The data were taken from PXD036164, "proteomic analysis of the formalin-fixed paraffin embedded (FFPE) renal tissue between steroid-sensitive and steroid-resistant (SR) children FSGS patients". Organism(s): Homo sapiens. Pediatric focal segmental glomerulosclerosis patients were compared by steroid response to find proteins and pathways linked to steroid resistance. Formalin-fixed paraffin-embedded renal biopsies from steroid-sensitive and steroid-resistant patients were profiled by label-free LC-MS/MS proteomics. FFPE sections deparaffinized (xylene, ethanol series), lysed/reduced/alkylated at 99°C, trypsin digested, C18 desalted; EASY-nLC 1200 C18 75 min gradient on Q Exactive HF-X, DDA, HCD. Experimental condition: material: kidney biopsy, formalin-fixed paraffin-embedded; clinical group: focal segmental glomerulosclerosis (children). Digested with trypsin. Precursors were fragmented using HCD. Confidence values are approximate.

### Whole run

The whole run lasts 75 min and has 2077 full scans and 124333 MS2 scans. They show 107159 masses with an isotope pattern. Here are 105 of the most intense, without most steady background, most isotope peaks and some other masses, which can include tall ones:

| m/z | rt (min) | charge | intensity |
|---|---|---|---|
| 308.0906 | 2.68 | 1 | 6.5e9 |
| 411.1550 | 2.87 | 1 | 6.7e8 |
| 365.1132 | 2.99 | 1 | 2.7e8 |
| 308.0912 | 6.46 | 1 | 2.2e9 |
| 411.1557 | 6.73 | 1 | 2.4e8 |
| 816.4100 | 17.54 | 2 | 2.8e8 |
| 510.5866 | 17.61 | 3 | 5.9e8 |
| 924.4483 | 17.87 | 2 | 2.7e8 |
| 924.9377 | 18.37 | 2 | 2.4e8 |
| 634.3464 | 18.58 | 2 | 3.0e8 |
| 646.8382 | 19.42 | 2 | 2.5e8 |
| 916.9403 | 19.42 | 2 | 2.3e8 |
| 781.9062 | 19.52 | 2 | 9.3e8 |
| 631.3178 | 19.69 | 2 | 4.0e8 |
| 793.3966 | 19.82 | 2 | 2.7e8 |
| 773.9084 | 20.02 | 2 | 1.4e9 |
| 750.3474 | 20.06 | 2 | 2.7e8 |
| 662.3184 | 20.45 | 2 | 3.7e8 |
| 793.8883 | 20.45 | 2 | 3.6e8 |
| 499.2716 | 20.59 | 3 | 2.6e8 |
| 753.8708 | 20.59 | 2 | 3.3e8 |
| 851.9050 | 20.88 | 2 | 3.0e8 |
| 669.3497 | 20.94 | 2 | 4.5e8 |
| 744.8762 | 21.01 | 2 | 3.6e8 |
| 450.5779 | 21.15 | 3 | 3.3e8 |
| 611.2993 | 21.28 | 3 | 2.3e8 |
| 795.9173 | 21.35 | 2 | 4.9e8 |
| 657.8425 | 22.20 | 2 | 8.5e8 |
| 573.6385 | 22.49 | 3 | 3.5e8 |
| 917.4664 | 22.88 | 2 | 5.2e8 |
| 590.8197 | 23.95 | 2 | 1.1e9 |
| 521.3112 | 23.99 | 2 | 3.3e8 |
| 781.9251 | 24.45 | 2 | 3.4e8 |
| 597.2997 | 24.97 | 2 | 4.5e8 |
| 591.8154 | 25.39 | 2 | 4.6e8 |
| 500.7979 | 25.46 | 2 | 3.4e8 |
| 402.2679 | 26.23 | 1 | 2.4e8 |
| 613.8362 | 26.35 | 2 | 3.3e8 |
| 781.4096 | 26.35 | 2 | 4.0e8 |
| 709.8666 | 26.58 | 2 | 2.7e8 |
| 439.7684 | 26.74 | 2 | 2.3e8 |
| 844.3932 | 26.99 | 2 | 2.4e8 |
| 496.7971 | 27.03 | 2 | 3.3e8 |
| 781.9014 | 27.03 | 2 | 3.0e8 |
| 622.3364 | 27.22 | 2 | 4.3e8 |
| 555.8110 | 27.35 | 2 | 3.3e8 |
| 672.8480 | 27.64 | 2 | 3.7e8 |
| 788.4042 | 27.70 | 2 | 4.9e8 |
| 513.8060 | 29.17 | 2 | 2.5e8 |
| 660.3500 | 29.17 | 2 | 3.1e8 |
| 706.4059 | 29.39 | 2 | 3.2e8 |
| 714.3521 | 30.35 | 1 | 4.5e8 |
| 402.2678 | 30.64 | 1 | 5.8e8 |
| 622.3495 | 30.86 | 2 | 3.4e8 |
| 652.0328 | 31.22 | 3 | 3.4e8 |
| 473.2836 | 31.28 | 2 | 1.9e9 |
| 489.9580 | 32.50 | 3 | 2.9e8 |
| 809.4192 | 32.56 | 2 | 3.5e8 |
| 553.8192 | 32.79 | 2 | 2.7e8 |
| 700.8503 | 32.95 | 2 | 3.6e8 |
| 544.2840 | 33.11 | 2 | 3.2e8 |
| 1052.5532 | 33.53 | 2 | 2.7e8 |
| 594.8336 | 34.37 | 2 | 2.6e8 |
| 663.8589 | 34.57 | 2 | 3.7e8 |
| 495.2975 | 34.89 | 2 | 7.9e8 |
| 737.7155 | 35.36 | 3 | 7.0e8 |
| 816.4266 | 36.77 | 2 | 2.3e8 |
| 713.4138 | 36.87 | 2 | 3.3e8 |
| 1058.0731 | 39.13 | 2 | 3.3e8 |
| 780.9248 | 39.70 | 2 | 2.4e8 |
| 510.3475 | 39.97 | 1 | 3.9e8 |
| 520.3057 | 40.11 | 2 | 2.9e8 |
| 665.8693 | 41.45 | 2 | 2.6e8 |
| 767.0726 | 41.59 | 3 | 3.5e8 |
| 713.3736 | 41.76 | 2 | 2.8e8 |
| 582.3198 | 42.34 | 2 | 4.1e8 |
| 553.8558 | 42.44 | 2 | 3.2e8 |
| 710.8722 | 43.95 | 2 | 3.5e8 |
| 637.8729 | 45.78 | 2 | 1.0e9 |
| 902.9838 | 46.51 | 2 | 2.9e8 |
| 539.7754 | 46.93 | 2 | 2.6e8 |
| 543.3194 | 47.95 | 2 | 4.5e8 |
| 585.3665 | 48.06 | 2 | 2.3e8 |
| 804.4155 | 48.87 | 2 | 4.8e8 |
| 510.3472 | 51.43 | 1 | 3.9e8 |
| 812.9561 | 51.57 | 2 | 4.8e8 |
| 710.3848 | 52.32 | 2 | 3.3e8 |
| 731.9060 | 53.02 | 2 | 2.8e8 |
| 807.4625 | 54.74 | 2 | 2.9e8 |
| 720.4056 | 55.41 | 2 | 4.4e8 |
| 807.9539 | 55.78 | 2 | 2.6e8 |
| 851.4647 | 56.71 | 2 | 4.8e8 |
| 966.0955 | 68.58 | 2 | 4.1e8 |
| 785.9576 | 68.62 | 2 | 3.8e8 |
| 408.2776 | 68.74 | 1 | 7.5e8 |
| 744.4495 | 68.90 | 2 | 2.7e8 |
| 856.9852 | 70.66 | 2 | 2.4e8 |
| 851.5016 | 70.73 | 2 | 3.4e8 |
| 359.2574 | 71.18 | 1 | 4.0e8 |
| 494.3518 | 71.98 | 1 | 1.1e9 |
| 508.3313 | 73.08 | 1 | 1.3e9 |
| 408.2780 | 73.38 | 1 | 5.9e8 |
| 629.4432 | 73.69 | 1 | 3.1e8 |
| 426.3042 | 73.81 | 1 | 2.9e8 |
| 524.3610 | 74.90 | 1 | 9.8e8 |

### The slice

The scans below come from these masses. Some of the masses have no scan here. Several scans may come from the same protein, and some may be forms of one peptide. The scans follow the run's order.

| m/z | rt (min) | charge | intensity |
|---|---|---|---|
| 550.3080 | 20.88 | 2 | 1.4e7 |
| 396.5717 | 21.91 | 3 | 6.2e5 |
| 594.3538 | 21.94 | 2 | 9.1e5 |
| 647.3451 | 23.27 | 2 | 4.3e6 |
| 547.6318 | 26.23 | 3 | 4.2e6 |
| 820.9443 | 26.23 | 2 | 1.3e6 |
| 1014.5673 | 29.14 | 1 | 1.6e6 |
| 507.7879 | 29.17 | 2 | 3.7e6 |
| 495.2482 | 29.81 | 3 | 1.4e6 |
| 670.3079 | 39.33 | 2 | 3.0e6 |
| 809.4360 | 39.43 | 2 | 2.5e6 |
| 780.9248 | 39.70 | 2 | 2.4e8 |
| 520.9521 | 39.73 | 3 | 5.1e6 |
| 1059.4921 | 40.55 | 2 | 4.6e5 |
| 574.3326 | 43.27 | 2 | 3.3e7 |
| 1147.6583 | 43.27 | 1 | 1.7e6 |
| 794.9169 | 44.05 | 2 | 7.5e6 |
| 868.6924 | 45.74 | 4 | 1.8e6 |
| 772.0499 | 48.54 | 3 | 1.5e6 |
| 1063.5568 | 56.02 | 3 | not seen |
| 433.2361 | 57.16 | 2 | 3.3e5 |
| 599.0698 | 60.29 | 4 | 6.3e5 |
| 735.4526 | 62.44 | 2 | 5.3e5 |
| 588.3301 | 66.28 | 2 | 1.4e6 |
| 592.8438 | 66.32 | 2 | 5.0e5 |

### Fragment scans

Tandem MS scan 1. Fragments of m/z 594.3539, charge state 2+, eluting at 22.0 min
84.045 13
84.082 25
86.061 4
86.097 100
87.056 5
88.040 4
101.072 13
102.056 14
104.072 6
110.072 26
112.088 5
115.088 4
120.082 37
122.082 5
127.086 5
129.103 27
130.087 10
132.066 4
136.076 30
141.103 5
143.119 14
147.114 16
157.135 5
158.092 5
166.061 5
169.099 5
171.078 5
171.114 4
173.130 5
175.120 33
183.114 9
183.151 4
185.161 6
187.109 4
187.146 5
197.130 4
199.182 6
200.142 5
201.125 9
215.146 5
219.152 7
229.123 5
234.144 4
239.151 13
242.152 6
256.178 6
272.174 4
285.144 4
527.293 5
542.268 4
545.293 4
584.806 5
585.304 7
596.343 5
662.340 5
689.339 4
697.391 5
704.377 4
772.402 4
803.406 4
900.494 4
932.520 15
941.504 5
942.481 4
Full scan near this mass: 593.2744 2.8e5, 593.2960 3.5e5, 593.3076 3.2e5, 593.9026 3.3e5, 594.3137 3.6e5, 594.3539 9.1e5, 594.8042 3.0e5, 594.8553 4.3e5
Top hit: VRPAIEYALR
Match probability: 90%
Other candidates: none found
Annotated peaks: 84.045: E-H2O immonium, 86.097: L/I immonium, 102.056: E immonium, 112.088: R-NH3 immonium, 136.076: Y immonium, 158.092: y(1)-NH3+, 175.120: y(1)+, 239.151: b(2)-NH3+, 256.178: b(2)+, 900.494: b(8)+, 932.520: y(8)+

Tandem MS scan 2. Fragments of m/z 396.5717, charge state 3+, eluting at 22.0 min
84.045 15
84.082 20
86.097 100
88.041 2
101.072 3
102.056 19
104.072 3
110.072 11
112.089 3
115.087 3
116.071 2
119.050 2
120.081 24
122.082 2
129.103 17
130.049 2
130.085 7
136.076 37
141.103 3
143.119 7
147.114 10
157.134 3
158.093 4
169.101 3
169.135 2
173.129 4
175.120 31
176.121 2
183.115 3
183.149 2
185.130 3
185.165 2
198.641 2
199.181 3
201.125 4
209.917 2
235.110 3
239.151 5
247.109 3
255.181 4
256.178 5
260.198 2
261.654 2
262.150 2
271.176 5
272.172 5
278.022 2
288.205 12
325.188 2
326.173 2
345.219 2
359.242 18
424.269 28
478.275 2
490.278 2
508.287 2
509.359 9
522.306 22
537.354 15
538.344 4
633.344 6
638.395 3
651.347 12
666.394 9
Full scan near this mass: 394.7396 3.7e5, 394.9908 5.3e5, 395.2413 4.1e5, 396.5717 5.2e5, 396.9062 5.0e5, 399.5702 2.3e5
Top hit: VRPAIEYALR
Match probability: 99%
Other candidates: none found
Annotated peaks: 84.045: E-H2O immonium, 86.097: L/I immonium, 102.056: E immonium, 112.089: R-NH3 immonium, 136.076: Y immonium, 157.134: internal AI-CO, 158.093: y(1)-NH3+, 175.120: y(1)+, 176.121: y(1)+ isotope, 185.130: internal AI, 235.110: internal YA, 239.151: b(2)-NH3+, 256.178: b(2)+, 261.654: y(4)++, 271.176: y(2)-NH3+, 288.205: y(2)+, 325.188: b(6)-NH3++, 359.242: y(3)+, 424.269: b(4)+, 509.359: a(5)+, 522.306: y(4)+, 537.354: b(5)+, 633.344: y(5)-H2O+, 651.347: y(5)+, 666.394: b(6)+

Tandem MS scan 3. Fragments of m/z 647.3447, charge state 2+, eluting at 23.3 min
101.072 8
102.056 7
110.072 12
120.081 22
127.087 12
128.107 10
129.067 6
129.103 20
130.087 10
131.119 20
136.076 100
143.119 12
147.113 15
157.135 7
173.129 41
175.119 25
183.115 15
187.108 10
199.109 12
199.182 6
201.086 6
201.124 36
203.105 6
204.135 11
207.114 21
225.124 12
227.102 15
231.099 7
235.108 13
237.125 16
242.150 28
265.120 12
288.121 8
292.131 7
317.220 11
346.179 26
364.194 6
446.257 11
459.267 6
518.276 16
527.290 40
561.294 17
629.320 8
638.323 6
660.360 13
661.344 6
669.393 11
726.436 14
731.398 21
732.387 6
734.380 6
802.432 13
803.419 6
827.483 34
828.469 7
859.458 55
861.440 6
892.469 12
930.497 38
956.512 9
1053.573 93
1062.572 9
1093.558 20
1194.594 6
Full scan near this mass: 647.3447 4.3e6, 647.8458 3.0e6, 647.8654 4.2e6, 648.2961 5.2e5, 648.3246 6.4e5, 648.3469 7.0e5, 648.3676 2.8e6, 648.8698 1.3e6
Top hit: VTYAGAAVDELGK
Match probability: 99%
Other candidates: none found
Annotated peaks: 101.072: internal AG-CO, 102.056: E immonium, 129.067: internal AG, 129.103: y(1)-H2O+, 130.087: y(1)-NH3+, 136.076: Y immonium, 147.113: y(1)+, 173.129: a(2)+, 183.115: b(2)-H2O+, 187.108: y(2)-NH3+, 201.124: b(2)+, 204.135: y(2)+, 207.114: internal YA-CO, 235.108: internal YA, 237.125: internal TY-CO, 242.150: internal AAV, 265.120: internal TY, 292.131: internal YAG, 317.220: y(3)+, 346.179: b(3)-H2O+, 561.294: y(5)+, 660.360: y(6)+, 731.398: y(7)+, 802.432: y(8)+, 859.458: y(9)+, 930.497: y(10)+, 1093.558: y(11)+

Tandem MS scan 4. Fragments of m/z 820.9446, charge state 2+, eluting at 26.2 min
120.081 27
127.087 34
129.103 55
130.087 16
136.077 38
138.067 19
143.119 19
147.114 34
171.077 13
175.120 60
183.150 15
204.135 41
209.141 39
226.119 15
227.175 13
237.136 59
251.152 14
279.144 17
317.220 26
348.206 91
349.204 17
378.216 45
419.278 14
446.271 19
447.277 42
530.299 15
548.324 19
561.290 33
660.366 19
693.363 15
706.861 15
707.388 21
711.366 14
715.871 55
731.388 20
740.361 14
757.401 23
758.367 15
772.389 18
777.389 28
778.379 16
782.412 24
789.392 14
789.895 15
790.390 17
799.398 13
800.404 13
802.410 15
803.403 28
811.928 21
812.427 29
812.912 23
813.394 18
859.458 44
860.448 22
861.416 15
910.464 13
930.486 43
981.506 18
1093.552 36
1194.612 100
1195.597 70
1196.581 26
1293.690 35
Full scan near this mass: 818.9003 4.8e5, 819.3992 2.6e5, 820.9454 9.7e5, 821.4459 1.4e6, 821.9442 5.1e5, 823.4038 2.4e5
Relative to scan 3, this peptide measures about 347.20 Da heavier. The peaks in common include scan 3's y(2)+, y(3)+, y(5)+, y(6)+, y(7)+, y(9)+, y(10)+ and y(11)+. Moved by the same mass: that scan's b(2)+ to 548.324 (b(5)+ here).
Top hit: PLHVTYAGAAVDELGK
Match probability: 99%
Other candidates: none found
Annotated peaks: 129.103: y(1)-H2O+, 130.087: y(1)-NH3+, 136.077: Y immonium, 147.114: y(1)+, 183.150: a(2)+, 204.135: y(2)+, 209.141: internal HV-CO, 237.136: internal HV, 251.152: internal LH, 317.220: y(3)+, 348.206: b(3)+, 419.278: a(4)+, 447.277: b(4)+, 530.299: b(5)-H2O+, 548.324: b(5)+, 561.290: y(5)+, 660.366: y(6)+, 693.363: b(6)-H2O+, 706.861: y(14)-H2O++, 715.871: y(14)++, 731.388: y(7)+, 782.412: b(7)+, 811.928: prec-H2O++, 812.427: prec-NH3++, 859.458: y(9)+, 910.464: b(9)+, 930.486: y(10)+, 981.506: b(10)+, 1093.552: y(11)+, 1194.612: y(12)+, 1195.597: b(12)+, 1293.690: y(13)+

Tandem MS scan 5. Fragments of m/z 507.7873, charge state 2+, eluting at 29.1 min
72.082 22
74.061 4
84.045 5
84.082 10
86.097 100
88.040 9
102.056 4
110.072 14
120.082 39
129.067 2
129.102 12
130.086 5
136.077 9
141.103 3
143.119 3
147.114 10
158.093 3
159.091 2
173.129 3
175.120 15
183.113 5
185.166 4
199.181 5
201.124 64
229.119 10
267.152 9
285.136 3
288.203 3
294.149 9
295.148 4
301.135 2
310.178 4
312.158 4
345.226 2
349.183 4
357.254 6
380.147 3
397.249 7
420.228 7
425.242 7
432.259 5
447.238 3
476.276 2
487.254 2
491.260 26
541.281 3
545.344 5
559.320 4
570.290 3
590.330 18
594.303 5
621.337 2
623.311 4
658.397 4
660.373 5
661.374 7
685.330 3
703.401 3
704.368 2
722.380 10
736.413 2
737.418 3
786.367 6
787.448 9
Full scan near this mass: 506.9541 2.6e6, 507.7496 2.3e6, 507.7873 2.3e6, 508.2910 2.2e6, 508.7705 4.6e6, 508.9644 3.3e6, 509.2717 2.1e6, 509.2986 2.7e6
Top hit: [-17.0265]-QSIIVAASSR
Match probability: 99%
Other candidates: none found
Annotated peaks: 72.082: V immonium, 84.045: a(1)+, 86.097: L/I immonium, 158.093: y(1)-NH3+, 175.120: y(1)+, 294.149: b(3)-H2O+, 312.158: b(3)+, 349.183: y(3)+, 397.249: a(4)+, 420.228: y(4)+, 425.242: b(4)+, 491.260: y(5)+, 590.330: y(6)+

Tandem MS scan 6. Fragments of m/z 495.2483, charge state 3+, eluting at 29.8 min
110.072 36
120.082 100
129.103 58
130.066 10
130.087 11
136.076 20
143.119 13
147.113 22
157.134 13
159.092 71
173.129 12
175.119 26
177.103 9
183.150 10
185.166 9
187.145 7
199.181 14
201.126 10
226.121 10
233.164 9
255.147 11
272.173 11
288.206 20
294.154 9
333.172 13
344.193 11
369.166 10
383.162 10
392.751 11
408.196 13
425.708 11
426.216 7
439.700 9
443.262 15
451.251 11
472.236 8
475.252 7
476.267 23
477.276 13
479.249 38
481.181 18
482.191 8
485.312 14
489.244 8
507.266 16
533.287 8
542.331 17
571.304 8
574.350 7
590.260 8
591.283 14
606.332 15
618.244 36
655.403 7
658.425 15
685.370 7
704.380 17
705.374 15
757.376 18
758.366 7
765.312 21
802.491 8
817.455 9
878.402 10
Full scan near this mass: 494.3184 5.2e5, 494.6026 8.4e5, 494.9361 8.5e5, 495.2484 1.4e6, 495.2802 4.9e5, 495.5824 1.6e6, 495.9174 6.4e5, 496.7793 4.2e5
Top hit: [+27.9949]-EWHHFLVVNM[+15.9949]K
Match probability: 85%
Other candidates: none found
Annotated peaks: 110.072: H immonium, 120.082: F immonium, 129.103: y(1)-H2O+, 130.087: y(1)-NH3+, 147.113: y(1)+, 159.092: W immonium, 294.154: y(2)+, 344.193: y(3)-CH4SO+, 383.162: b(5)++, 408.196: y(3)+, 439.700: b(6)++, 443.262: y(4)-CH4SO+, 481.181: b(3)+, 489.244: b(7)++, 507.266: y(4)+, 542.331: y(5)-CH4SO+, 606.332: y(5)+, 618.244: b(4)+, 765.312: b(5)+, 802.491: y(7)-CH4SO+, 878.402: b(6)+

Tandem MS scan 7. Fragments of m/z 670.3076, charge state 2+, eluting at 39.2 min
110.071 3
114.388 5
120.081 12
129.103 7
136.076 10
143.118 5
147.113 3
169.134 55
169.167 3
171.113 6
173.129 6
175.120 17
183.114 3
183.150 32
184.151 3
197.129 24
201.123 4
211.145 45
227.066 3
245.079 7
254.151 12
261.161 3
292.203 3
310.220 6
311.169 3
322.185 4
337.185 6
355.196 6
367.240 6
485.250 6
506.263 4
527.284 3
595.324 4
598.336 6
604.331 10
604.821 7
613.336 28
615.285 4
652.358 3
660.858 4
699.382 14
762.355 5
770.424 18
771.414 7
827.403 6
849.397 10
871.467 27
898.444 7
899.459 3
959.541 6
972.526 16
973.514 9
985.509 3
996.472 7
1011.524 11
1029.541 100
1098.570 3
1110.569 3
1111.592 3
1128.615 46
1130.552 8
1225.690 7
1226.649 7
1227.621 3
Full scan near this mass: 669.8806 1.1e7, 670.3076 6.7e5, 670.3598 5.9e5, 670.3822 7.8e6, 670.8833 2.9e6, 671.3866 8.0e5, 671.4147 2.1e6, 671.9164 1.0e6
Top hit: EDVFSFYYNR
Match probability: 90%
Other candidates: none found
Annotated peaks: 120.081: F immonium, 136.076: Y immonium, 175.120: y(1)+, 227.066: b(2)-H2O+, 245.079: b(2)+, 615.285: y(4)+, 762.355: y(5)+, 849.397: y(6)+, 996.472: y(7)+
Apparently also in the isolation window: LPVGTTATLYFR (2+, m/z 669.88): 211.145: b(2)+, 598.336: y(4)+, 699.382: y(5)+, 770.424: y(6)+, 871.467: y(7)+, 972.526: y(8)+, 1029.541: y(9)+, 1128.615: y(10)+

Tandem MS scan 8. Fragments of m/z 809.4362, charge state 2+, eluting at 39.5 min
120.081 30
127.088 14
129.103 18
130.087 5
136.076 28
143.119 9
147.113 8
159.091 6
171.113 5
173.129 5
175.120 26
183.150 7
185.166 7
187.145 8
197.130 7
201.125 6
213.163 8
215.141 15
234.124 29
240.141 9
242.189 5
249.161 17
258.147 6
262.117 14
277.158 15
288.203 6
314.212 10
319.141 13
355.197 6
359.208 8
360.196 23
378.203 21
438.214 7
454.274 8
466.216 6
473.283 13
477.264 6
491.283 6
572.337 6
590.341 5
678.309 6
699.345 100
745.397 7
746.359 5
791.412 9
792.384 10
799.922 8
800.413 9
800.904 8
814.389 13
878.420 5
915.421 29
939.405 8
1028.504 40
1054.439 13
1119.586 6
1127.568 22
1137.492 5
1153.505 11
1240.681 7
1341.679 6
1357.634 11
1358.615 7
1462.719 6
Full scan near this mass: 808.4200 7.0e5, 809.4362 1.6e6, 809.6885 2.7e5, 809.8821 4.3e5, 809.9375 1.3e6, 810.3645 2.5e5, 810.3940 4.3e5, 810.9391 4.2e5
Top hit: LYTLVLTDPD[+57.0215]APSR
Match probability: 70%
Other candidates: none found
Annotated peaks: 136.076: Y immonium, 175.120: y(1)+, 185.166: internal LV-CO, 187.145: internal TL-CO, 197.130: internal TL-H2O, 213.163: internal LV, 215.141: internal TL, 249.161: a(2)+, 277.158: b(2)+, 359.208: y(3)+, 360.196: b(3)-H2O+, 378.203: b(3)+, 473.283: b(4)-H2O+, 491.283: b(4)+, 572.337: b(5)-H2O+, 699.345: y(6)+, 800.413: prec-H2O++, 800.904: prec-NH3++, 915.421: y(8)+, 1028.504: y(9)+, 1127.568: y(10)+

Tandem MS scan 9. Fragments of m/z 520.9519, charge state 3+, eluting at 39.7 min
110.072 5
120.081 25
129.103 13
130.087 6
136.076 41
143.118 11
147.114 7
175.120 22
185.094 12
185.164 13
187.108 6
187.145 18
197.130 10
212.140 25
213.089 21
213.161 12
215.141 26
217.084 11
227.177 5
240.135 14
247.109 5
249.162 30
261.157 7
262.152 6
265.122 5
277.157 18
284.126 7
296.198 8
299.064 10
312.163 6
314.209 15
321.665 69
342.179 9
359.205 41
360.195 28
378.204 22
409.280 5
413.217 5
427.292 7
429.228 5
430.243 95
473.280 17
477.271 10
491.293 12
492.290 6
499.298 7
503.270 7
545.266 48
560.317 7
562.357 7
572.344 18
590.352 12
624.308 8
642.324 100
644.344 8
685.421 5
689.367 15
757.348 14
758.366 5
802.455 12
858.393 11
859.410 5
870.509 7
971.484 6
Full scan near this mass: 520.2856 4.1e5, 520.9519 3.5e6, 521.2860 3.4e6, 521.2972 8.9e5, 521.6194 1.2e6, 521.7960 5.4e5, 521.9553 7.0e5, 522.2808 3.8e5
Top hit: LYTLVLTDPDAPSR
Match probability: 99%
Other candidates: none found
Annotated peaks: 136.076: Y immonium, 175.120: y(1)+, 185.094: internal PS, 185.164: internal LV-CO, 187.145: internal TL-CO, 197.130: internal TL-H2O, 213.089: internal DP, 213.161: internal LV, 215.141: internal TL, 217.084: internal TD, 247.109: internal YT-H2O, 249.162: a(2)+, 262.152: y(2)+, 265.122: internal YT, 277.157: b(2)+, 284.126: internal PDA, 296.198: internal TLV-H2O, 314.209: internal TLV, 321.665: y(6)++, 342.179: y(3)-NH3+, 359.205: y(3)+, 360.195: b(3)-H2O+, 378.204: b(3)+, 413.217: y(4)-NH3+, 427.292: internal TLVL, 430.243: y(4)+, 473.280: b(4)-H2O+, 477.271: internal YTLV, 491.293: b(4)+, 545.266: y(5)+, 572.344: b(5)-H2O+, 590.352: b(5)+, 624.308: y(6)-H2O+, 642.324: y(6)+, 757.348: y(7)+, 858.393: y(8)+, 971.484: y(9)+

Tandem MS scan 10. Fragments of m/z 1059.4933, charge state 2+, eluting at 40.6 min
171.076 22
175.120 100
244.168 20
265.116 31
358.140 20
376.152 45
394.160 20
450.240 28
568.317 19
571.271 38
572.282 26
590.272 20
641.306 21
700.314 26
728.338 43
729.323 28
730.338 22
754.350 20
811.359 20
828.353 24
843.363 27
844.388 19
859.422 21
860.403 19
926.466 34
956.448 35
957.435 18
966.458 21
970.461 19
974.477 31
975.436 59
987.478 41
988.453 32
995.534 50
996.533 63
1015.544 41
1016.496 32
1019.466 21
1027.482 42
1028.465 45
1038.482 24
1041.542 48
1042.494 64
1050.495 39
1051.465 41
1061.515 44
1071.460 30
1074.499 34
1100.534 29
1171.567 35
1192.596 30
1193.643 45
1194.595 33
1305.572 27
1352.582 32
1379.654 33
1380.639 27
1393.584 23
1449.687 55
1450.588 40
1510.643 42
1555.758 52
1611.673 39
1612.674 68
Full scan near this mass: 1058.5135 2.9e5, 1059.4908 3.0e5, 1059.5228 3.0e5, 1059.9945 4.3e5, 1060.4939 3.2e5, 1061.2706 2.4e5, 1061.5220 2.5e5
Top hit: EYTLTSADYVFQESYSSK
Match probability: 90%
Other candidates: none found
Annotated peaks: 265.116: a(2)+, 376.152: b(3)-H2O+, 394.160: b(3)+, 571.271: y(5)+, 590.272: b(5)-H2O+, 700.314: y(6)+, 811.359: y(7)-NH3+, 828.353: y(7)+, 957.435: y(8)-H2O+, 975.436: y(8)+, 1050.495: prec-H2O++, 1074.499: y(9)+, 1352.582: y(11)+, 1510.643: y(13)+

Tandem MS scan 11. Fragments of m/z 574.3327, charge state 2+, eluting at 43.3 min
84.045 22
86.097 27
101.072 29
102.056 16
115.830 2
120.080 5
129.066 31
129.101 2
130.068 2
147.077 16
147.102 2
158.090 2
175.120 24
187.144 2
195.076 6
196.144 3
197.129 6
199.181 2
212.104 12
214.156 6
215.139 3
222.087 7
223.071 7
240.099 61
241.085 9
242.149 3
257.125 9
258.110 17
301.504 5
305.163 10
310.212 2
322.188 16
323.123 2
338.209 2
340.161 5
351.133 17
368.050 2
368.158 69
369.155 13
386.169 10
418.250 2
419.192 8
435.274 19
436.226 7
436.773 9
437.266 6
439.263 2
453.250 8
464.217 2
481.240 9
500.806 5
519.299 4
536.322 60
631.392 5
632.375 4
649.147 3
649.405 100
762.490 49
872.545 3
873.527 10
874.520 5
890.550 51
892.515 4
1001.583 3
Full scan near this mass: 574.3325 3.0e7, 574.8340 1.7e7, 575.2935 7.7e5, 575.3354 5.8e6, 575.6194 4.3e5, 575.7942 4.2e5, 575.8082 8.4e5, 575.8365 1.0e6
Top hit: EQQILTLFR
Match probability: 99%
Other candidates: none found
Annotated peaks: 84.045: E-H2O immonium, 86.097: L/I immonium, 101.072: Q immonium, 102.056: a(1)+, 120.080: F immonium, 158.090: y(1)-NH3+, 175.120: y(1)+, 187.144: internal LT-CO, 197.129: internal LT-H2O, 215.139: internal LT, 240.099: b(2)-H2O+, 241.085: b(2)-NH3+, 257.125: internal QQ, 258.110: b(2)+, 305.163: y(2)-NH3+, 322.188: y(2)+, 368.158: b(3)-H2O+, 386.169: b(3)+, 418.250: y(3)-NH3+, 435.274: y(3)+, 436.773: y(7)-H2O++, 437.266: y(7)-NH3++, 481.240: b(4)-H2O+, 500.806: y(8)-H2O++, 519.299: y(4)-NH3+, 536.322: y(4)+, 631.392: y(5)-H2O+, 632.375: y(5)-NH3+, 649.405: y(5)+, 762.490: y(6)+, 872.545: y(7)-H2O+, 873.527: y(7)-NH3+, 890.550: y(7)+, 1001.583: y(8)-NH3+

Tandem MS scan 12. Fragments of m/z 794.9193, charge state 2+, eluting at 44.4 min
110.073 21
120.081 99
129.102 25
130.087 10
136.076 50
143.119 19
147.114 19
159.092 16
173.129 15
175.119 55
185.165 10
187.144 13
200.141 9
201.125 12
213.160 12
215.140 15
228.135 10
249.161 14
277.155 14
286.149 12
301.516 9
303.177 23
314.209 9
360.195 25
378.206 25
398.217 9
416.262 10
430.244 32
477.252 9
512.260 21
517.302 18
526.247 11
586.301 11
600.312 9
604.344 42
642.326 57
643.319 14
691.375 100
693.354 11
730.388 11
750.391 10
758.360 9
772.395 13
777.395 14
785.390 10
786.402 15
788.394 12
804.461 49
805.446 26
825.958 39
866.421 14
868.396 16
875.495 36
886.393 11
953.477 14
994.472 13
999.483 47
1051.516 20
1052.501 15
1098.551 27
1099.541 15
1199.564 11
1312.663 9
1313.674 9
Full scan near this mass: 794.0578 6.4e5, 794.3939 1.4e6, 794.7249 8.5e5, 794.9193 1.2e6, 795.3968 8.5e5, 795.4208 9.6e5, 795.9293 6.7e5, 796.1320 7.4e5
Against scan 9, the neutral mass is about 27.99 Da heavier. Shared peaks include that scan's b(2)+, b(3)+, y(1)+, y(4)+ and y(6)+. Shifted by that mass: that scan's y(8)+ to 886.393, y(9)+ to 999.483.
Top hit: LYTLVLT[+27.9949]DPDAPSR
Match probability: 90%
Other candidates: none found
Annotated peaks: 136.076: Y immonium, 175.119: y(1)+, 249.161: a(2)+, 277.155: b(2)+, 314.209: internal TLV, 360.195: b(3)-H2O+, 378.206: b(3)+, 430.244: y(4)+, 642.326: y(6)+, 786.402: prec-NH3++, 868.396: y(8)-H2O+, 886.393: y(8)+, 999.483: y(9)+, 1098.551: y(10)+, 1312.663: y(12)+, 1313.674: y(12)+ isotope

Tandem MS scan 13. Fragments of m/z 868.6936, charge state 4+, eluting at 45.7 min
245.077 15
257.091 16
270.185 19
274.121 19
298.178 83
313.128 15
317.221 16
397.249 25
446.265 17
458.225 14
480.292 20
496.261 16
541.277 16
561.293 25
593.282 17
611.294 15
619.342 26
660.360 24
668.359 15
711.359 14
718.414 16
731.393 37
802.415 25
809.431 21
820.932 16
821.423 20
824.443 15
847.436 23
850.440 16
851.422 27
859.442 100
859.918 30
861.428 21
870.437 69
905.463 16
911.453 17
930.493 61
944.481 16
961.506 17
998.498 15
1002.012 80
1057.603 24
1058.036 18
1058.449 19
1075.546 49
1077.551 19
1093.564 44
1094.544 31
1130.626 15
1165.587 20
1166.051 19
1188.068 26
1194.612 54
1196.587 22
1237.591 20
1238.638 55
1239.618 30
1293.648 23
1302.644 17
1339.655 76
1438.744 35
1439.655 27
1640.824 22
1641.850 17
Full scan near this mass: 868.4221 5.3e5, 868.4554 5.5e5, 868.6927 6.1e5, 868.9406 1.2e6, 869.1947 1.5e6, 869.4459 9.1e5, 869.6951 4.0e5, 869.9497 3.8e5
Compared with scan 4, the neutral mass is about 1830.87 Da heavier. Shared peaks include that scan's y(3)+, y(5)+, y(6)+, y(7)+, y(9)+, y(10)+, y(11)+ and y(12)+.
Top hit: WSGPLSLQEVDEQPQHPLHVTYAGAAVDELGK
Match probability: 99%
Other candidates: none found
Annotated peaks: 274.121: b(2)+, 298.178: internal PLS, 313.128: b(3)-H2O+, 317.221: y(3)+, 446.265: y(4)+, 458.225: internal SLQE, 541.277: b(5)+, 561.293: y(5)+, 660.360: y(6)+, 668.359: y(19)+++, 731.393: y(7)+, 802.415: y(8)+, 820.932: y(16)++, 859.442: y(9)+, 930.493: y(10)+, 944.481: y(18)-H2O++, 998.498: b(9)+, 1002.012: y(19)++, 1075.546: y(11)-H2O+, 1093.564: y(11)+, 1188.068: y(22)++, 1194.612: y(12)+, 1293.648: y(13)+

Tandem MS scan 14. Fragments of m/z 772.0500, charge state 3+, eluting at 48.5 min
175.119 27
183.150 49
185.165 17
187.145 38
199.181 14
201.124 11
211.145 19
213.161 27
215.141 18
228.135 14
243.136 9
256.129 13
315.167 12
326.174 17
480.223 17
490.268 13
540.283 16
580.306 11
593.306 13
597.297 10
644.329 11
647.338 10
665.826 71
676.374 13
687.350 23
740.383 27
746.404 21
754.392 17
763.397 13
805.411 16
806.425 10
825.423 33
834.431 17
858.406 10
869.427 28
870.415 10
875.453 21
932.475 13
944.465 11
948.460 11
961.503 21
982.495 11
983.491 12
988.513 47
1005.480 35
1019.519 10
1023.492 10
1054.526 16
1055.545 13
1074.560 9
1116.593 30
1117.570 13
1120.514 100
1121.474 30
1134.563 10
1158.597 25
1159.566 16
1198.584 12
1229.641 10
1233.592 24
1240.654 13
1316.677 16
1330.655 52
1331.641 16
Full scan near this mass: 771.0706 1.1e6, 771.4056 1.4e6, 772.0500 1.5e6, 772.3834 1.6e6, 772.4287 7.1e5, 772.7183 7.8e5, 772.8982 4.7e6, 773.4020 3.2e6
Top hit: LRPDANSAYQDTLEFLM[+15.9949]ASR
Match probability: 90%
Other candidates: none found
Annotated peaks: 175.119: y(1)+, 480.223: y(4)+, 593.306: y(5)+, 740.383: y(6)+, 754.392: b(7)+, 825.423: b(8)+, 869.427: y(7)+, 982.495: y(8)+, 983.491: y(8)+ isotope, 1198.584: y(10)+
Apparently also in the isolation window: TIPIDGNFFTYTR (2+, m/z 772.90): 215.141: b(2)+, 540.283: y(4)+, 687.350: y(5)+, 948.460: y(7)+, 1005.480: y(8)+, 1120.514: y(9)+, 1233.592: y(10)+

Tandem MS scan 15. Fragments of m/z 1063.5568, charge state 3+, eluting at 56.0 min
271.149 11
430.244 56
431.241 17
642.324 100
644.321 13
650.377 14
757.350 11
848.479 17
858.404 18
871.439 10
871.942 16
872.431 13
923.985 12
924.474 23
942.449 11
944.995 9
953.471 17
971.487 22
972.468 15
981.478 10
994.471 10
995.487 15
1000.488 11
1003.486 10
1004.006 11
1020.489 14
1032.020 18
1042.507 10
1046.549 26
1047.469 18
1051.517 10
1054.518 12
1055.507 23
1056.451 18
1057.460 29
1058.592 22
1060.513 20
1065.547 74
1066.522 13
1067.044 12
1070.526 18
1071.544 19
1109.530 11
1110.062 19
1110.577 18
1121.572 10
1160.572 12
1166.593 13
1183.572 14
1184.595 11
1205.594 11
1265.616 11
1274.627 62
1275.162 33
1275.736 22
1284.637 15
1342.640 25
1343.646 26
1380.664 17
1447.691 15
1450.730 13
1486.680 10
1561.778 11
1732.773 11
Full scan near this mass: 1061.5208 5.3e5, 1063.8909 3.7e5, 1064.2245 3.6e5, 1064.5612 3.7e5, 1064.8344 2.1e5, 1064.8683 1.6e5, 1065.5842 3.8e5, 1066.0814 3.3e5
Top hit: NRPTSISWDGLDSGK[+14.0157]LYTLVLTDPDAPSR
Match probability: 40%
Other candidates: none found
Annotated peaks: 271.149: b(2)+, 430.244: y(4)+, 642.324: y(6)+, 757.350: y(7)+, 858.404: y(8)+, 871.439: b(16)++, 871.942: b(16)++ isotope, 923.985: y(17)++, 924.474: b(8)-H2O+, 953.471: y(9)-H2O+, 971.487: y(9)+, 1003.486: b(18)++, 1051.517: b(19)-NH3++, 1166.593: y(11)-NH3+, 1342.640: b(12)+, 1343.646: b(12)+ isotope, 1450.730: y(27)-H2O++, 1486.680: b(14)+

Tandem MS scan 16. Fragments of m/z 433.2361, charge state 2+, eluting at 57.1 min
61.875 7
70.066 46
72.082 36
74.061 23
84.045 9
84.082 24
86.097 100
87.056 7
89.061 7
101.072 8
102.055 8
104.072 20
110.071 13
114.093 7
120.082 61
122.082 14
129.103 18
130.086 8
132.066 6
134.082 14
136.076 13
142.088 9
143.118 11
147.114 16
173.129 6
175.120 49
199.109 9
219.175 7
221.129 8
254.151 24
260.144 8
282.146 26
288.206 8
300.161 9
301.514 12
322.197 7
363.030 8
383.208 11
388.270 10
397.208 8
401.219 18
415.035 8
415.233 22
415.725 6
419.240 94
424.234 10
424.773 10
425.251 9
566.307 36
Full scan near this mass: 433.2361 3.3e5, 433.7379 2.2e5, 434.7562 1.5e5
Top hit: [+27.9949]-LGTFPFR
Match probability: 90%
Other candidates: none found
Annotated peaks: 70.066: P immonium, 74.061: T immonium, 86.097: L/I immonium, 114.093: a(1)+, 120.082: F immonium, 142.088: b(1)+, 175.120: y(1)+, 199.109: b(2)+, 282.146: b(3)-H2O+, 300.161: b(3)+, 419.240: y(3)+, 424.234: prec-H2O++, 566.307: y(4)+

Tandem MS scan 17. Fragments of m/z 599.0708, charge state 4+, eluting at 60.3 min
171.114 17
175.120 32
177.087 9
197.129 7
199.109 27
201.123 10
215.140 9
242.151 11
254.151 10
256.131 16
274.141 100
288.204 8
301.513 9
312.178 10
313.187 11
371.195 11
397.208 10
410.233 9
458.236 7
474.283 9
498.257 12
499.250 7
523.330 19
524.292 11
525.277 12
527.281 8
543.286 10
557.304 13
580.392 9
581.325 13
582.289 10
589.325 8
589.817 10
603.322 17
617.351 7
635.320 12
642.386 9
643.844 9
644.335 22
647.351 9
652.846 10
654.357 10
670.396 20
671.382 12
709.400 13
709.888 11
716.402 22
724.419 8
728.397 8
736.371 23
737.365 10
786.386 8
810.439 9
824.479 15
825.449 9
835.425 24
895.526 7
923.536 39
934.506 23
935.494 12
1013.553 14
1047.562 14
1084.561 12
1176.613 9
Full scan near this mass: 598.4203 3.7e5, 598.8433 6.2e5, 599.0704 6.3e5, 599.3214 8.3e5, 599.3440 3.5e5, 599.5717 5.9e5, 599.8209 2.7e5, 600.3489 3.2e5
Top hit: QALTEFNTAIQEIVVTHWHR
Match probability: 99%
Other candidates: none found
Annotated peaks: 175.120: y(1)+, 312.178: y(2)+, 313.187: b(3)+, 371.195: internal IQE, 397.208: b(4)-NH3+, 498.257: y(3)+, 524.292: y(8)++, 543.286: b(5)+, 635.320: y(4)+, 643.844: y(10)-H2O++, 644.335: y(10)-NH3++, 652.846: y(10)++, 709.400: y(11)++, 736.371: y(5)+, 786.386: b(7)-H2O+, 835.425: y(6)+, 934.506: y(7)+, 1176.613: y(9)+

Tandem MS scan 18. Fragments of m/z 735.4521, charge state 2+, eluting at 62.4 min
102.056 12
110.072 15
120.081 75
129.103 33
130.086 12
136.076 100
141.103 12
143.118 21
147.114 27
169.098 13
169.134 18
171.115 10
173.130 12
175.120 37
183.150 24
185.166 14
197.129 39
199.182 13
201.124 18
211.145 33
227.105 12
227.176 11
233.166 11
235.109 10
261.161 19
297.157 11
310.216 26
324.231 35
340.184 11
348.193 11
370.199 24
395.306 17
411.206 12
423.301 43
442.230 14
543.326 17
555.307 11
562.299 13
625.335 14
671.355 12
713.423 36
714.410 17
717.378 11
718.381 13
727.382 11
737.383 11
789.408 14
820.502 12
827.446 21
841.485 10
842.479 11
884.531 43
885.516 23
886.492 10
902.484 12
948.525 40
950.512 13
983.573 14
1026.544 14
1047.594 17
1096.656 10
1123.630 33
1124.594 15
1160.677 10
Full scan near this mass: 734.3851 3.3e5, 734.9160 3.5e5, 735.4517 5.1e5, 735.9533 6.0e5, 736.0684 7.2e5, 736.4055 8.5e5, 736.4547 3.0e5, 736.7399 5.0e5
Top hit: VPIIVPIM[+15.9949]M[+15.9949]LAIK
Match probability: 90%
Other candidates: none found
Annotated peaks: 129.103: y(1)-H2O+, 130.086: y(1)-NH3+, 147.114: y(1)+, 169.134: a(2)+, 197.129: b(2)+, 310.216: b(3)+, 395.306: a(4)+, 423.301: b(4)+, 884.531: y(8)-CH4SO+, 948.525: y(8)+, 1047.594: y(9)+, 1160.677: y(10)+

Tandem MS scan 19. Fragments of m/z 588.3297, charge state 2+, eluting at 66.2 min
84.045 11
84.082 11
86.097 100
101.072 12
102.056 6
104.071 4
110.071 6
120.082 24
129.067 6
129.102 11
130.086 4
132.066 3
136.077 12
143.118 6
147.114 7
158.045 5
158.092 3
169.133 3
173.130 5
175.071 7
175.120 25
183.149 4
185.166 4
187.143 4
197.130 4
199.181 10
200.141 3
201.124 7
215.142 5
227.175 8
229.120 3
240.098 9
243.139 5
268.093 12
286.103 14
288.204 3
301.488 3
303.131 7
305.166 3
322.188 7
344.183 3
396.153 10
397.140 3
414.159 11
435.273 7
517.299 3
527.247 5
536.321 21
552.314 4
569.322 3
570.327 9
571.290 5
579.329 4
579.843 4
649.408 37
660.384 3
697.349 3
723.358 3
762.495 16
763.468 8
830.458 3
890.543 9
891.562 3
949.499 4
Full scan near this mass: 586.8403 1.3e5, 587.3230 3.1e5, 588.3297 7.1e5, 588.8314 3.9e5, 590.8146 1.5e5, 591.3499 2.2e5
Compared with scan 11, this peptide measures about 27.99 Da heavier. Recurring here: scan 11's y(1)+, y(2)+, y(3)+, y(4)+, y(5)+, y(6)+ and y(7)+. Moved by the same mass: that scan's b(2)+ to 286.103, b(3)+ to 414.159.
Top hit: [+27.9949]-EQQILTLFR
Match probability: 85%
Other candidates: none found
Annotated peaks: 84.045: E-H2O immonium, 86.097: L/I immonium, 101.072: Q immonium, 102.056: E immonium, 120.082: F immonium, 158.045: b(1)+, 158.092: y(1)-NH3+, 175.120: y(1)+, 187.143: internal LT-CO, 197.130: internal LT-H2O, 199.181: internal IL-CO, 215.142: internal LT, 227.175: internal IL, 268.093: b(2)-H2O+, 286.103: b(2)+, 305.166: y(2)-NH3+, 322.188: y(2)+, 396.153: b(3)-H2O+, 397.140: b(3)-NH3+, 414.159: b(3)+, 435.273: y(3)+, 527.247: b(4)+, 536.321: y(4)+, 579.329: prec-H2O++, 649.408: y(5)+, 723.358: b(6)-H2O+, 762.495: y(6)+, 890.543: y(7)+

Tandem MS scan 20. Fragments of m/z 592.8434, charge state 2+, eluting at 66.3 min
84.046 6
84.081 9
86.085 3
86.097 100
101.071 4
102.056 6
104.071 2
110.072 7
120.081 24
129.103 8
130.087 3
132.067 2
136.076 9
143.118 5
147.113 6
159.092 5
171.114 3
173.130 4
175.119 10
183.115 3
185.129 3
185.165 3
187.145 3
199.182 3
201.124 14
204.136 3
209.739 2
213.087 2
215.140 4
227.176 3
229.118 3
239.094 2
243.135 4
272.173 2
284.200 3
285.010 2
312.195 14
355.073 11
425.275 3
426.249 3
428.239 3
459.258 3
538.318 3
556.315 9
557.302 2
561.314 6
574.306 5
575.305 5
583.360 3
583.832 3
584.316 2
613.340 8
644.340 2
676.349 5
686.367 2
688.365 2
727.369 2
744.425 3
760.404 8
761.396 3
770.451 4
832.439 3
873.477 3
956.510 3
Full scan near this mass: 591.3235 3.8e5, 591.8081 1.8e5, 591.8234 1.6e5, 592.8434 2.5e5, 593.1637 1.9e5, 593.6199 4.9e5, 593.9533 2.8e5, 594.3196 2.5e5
Top hit: [+27.9949]-GILLFGPPGTGK
Match probability: 80%
Other candidates: none found
Annotated peaks: 84.081: K-NH3 immonium, 86.097: L/I immonium, 120.081: F immonium, 129.103: y(1)-H2O+, 130.087: y(1)-NH3+, 147.113: y(1)+, 171.114: a(2)+, 199.182: internal IL-CO, 204.136: y(2)+, 227.176: internal IL, 284.200: a(3)+, 312.195: b(3)+, 425.275: b(4)+, 428.239: y(9)-H2O++, 459.258: y(5)+, 556.315: y(6)+, 583.832: prec-H2O++, 584.316: prec-NH3++, 613.340: y(7)+, 760.404: y(8)+, 873.477: y(9)+

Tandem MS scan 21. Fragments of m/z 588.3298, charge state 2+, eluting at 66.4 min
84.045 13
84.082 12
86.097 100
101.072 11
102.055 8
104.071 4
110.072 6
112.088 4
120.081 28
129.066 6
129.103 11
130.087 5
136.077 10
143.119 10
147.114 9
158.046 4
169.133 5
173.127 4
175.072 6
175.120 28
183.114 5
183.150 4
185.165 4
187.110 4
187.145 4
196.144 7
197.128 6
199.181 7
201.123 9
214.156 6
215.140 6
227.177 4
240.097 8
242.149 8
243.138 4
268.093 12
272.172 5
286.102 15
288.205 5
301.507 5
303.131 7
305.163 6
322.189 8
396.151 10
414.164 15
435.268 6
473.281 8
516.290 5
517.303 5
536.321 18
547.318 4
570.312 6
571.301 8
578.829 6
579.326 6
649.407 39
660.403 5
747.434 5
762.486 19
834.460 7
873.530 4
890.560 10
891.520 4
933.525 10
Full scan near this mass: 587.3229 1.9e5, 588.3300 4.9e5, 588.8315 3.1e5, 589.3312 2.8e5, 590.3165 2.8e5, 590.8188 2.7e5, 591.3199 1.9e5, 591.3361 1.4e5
Same precursor as scan 19 and at about the same time. Recurring here: scan 19's b(2)+, b(3)+, y(1)+, y(2)+, y(3)+, y(4)+, y(5)+ and y(6)+.
Top hit: [+27.9949]-EQQILTLFR
Match probability: 90%
Other candidates: none found
Annotated peaks: 84.045: E-H2O immonium, 86.097: L/I immonium, 101.072: Q immonium, 102.055: E immonium, 112.088: R-NH3 immonium, 120.081: F immonium, 158.046: b(1)+, 175.120: y(1)+, 187.145: internal LT-CO, 197.128: internal LT-H2O, 199.181: internal IL-CO, 214.156: internal QI-CO, 215.140: internal LT, 227.177: internal IL, 242.149: internal QI, 268.093: b(2)-H2O+, 286.102: b(2)+, 305.163: y(2)-NH3+, 322.189: y(2)+, 396.151: b(3)-H2O+, 414.164: b(3)+, 435.268: y(3)+, 536.321: y(4)+, 579.326: prec-H2O++, 649.407: y(5)+, 762.486: y(6)+, 873.530: y(7)-NH3+

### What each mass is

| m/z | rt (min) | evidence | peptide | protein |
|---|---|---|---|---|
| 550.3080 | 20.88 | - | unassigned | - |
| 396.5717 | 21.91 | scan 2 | VRPAIEYALR | NPR3 |
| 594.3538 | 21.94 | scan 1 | VRPAIEYALR | NPR3 |
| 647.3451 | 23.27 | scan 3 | VTYAGAAVDELGK | PEBP1 |
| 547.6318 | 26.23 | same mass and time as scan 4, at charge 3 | PLHVTYAGAAVDELGK | PEBP1 |
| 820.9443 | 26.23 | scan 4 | PLHVTYAGAAVDELGK | PEBP1 |
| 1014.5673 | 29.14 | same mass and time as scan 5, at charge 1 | [-17.0265]-QSIIVAASSR | FARP1 |
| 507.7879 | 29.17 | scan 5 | [-17.0265]-QSIIVAASSR | FARP1 |
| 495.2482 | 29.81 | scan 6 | [+27.9949]-EWHHFLVVNM[+15.9949]K | PEBP1 |
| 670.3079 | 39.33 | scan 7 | EDVFSFYYNR | REN |
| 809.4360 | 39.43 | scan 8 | LYTLVLTDPD[+57.0215]APSR (uncertain) | PEBP1, if the peptide is right |
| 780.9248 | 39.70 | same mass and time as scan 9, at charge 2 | LYTLVLTDPDAPSR | PEBP1 |
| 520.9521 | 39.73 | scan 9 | LYTLVLTDPDAPSR | PEBP1 |
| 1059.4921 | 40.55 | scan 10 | EYTLTSADYVFQESYSSK | REN |
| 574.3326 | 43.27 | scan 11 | EQQILTLFR | LACTB2 |
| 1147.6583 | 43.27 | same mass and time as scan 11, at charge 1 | EQQILTLFR | LACTB2 |
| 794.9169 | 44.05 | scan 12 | LYTLVLT[+27.9949]DPDAPSR | PEBP1 |
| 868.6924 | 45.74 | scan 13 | WSGPLSLQEVDEQPQHPLHVTYAGAAVDELGK | PEBP1 |
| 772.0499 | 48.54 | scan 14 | LRPDANSAYQDTLEFLM[+15.9949]ASR | FARP1 |
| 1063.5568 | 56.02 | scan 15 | NRPTSISWDGLDSGK[+14.0157]LYTLVLTDPDAPSR (only a guess) | PEBP1, if the peptide is right |
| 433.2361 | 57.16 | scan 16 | [+27.9949]-LGTFPFR | HOGA1 |
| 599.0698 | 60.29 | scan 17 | QALTEFNTAIQEIVVTHWHR | LACTB2 |
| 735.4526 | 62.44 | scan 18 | VPIIVPIM[+15.9949]M[+15.9949]LAIK | AP3B1 (or a close relative) |
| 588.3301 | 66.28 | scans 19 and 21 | [+27.9949]-EQQILTLFR | LACTB2 |
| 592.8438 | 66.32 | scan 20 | [+27.9949]-GILLFGPPGTGK (uncertain) | VPS4B (or a close relative), if the peptide is right |

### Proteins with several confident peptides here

- Scans 3, 4, 6, 9, 12 and 13: 5 peptides of Phosphatidylethanolamine-binding protein 1 (PEBP1, P30086). These scans cover residues 8-39, 63-76 and 83-93 of its 187 residues. Scans 8 and 15 may belong here too.
- Scans 5 and 14: 2 peptides of FERM, ARHGEF and pleckstrin domain-containing protein 1 (FARP1, Q9Y4F1). These scans cover residues 280-299 and 832-841 of its 1045 residues.
- Scans 7 and 10: 2 peptides of Renin (REN, P00797). These scans cover residues 221-230 and 342-359 of its 406 residues.
- Scans 11, 17, 19 and 21: 2 peptides of Endoribonuclease LACTB2 (LACTB2, Q53H82). These scans cover residues 61-80 and 221-229 of its 288 residues.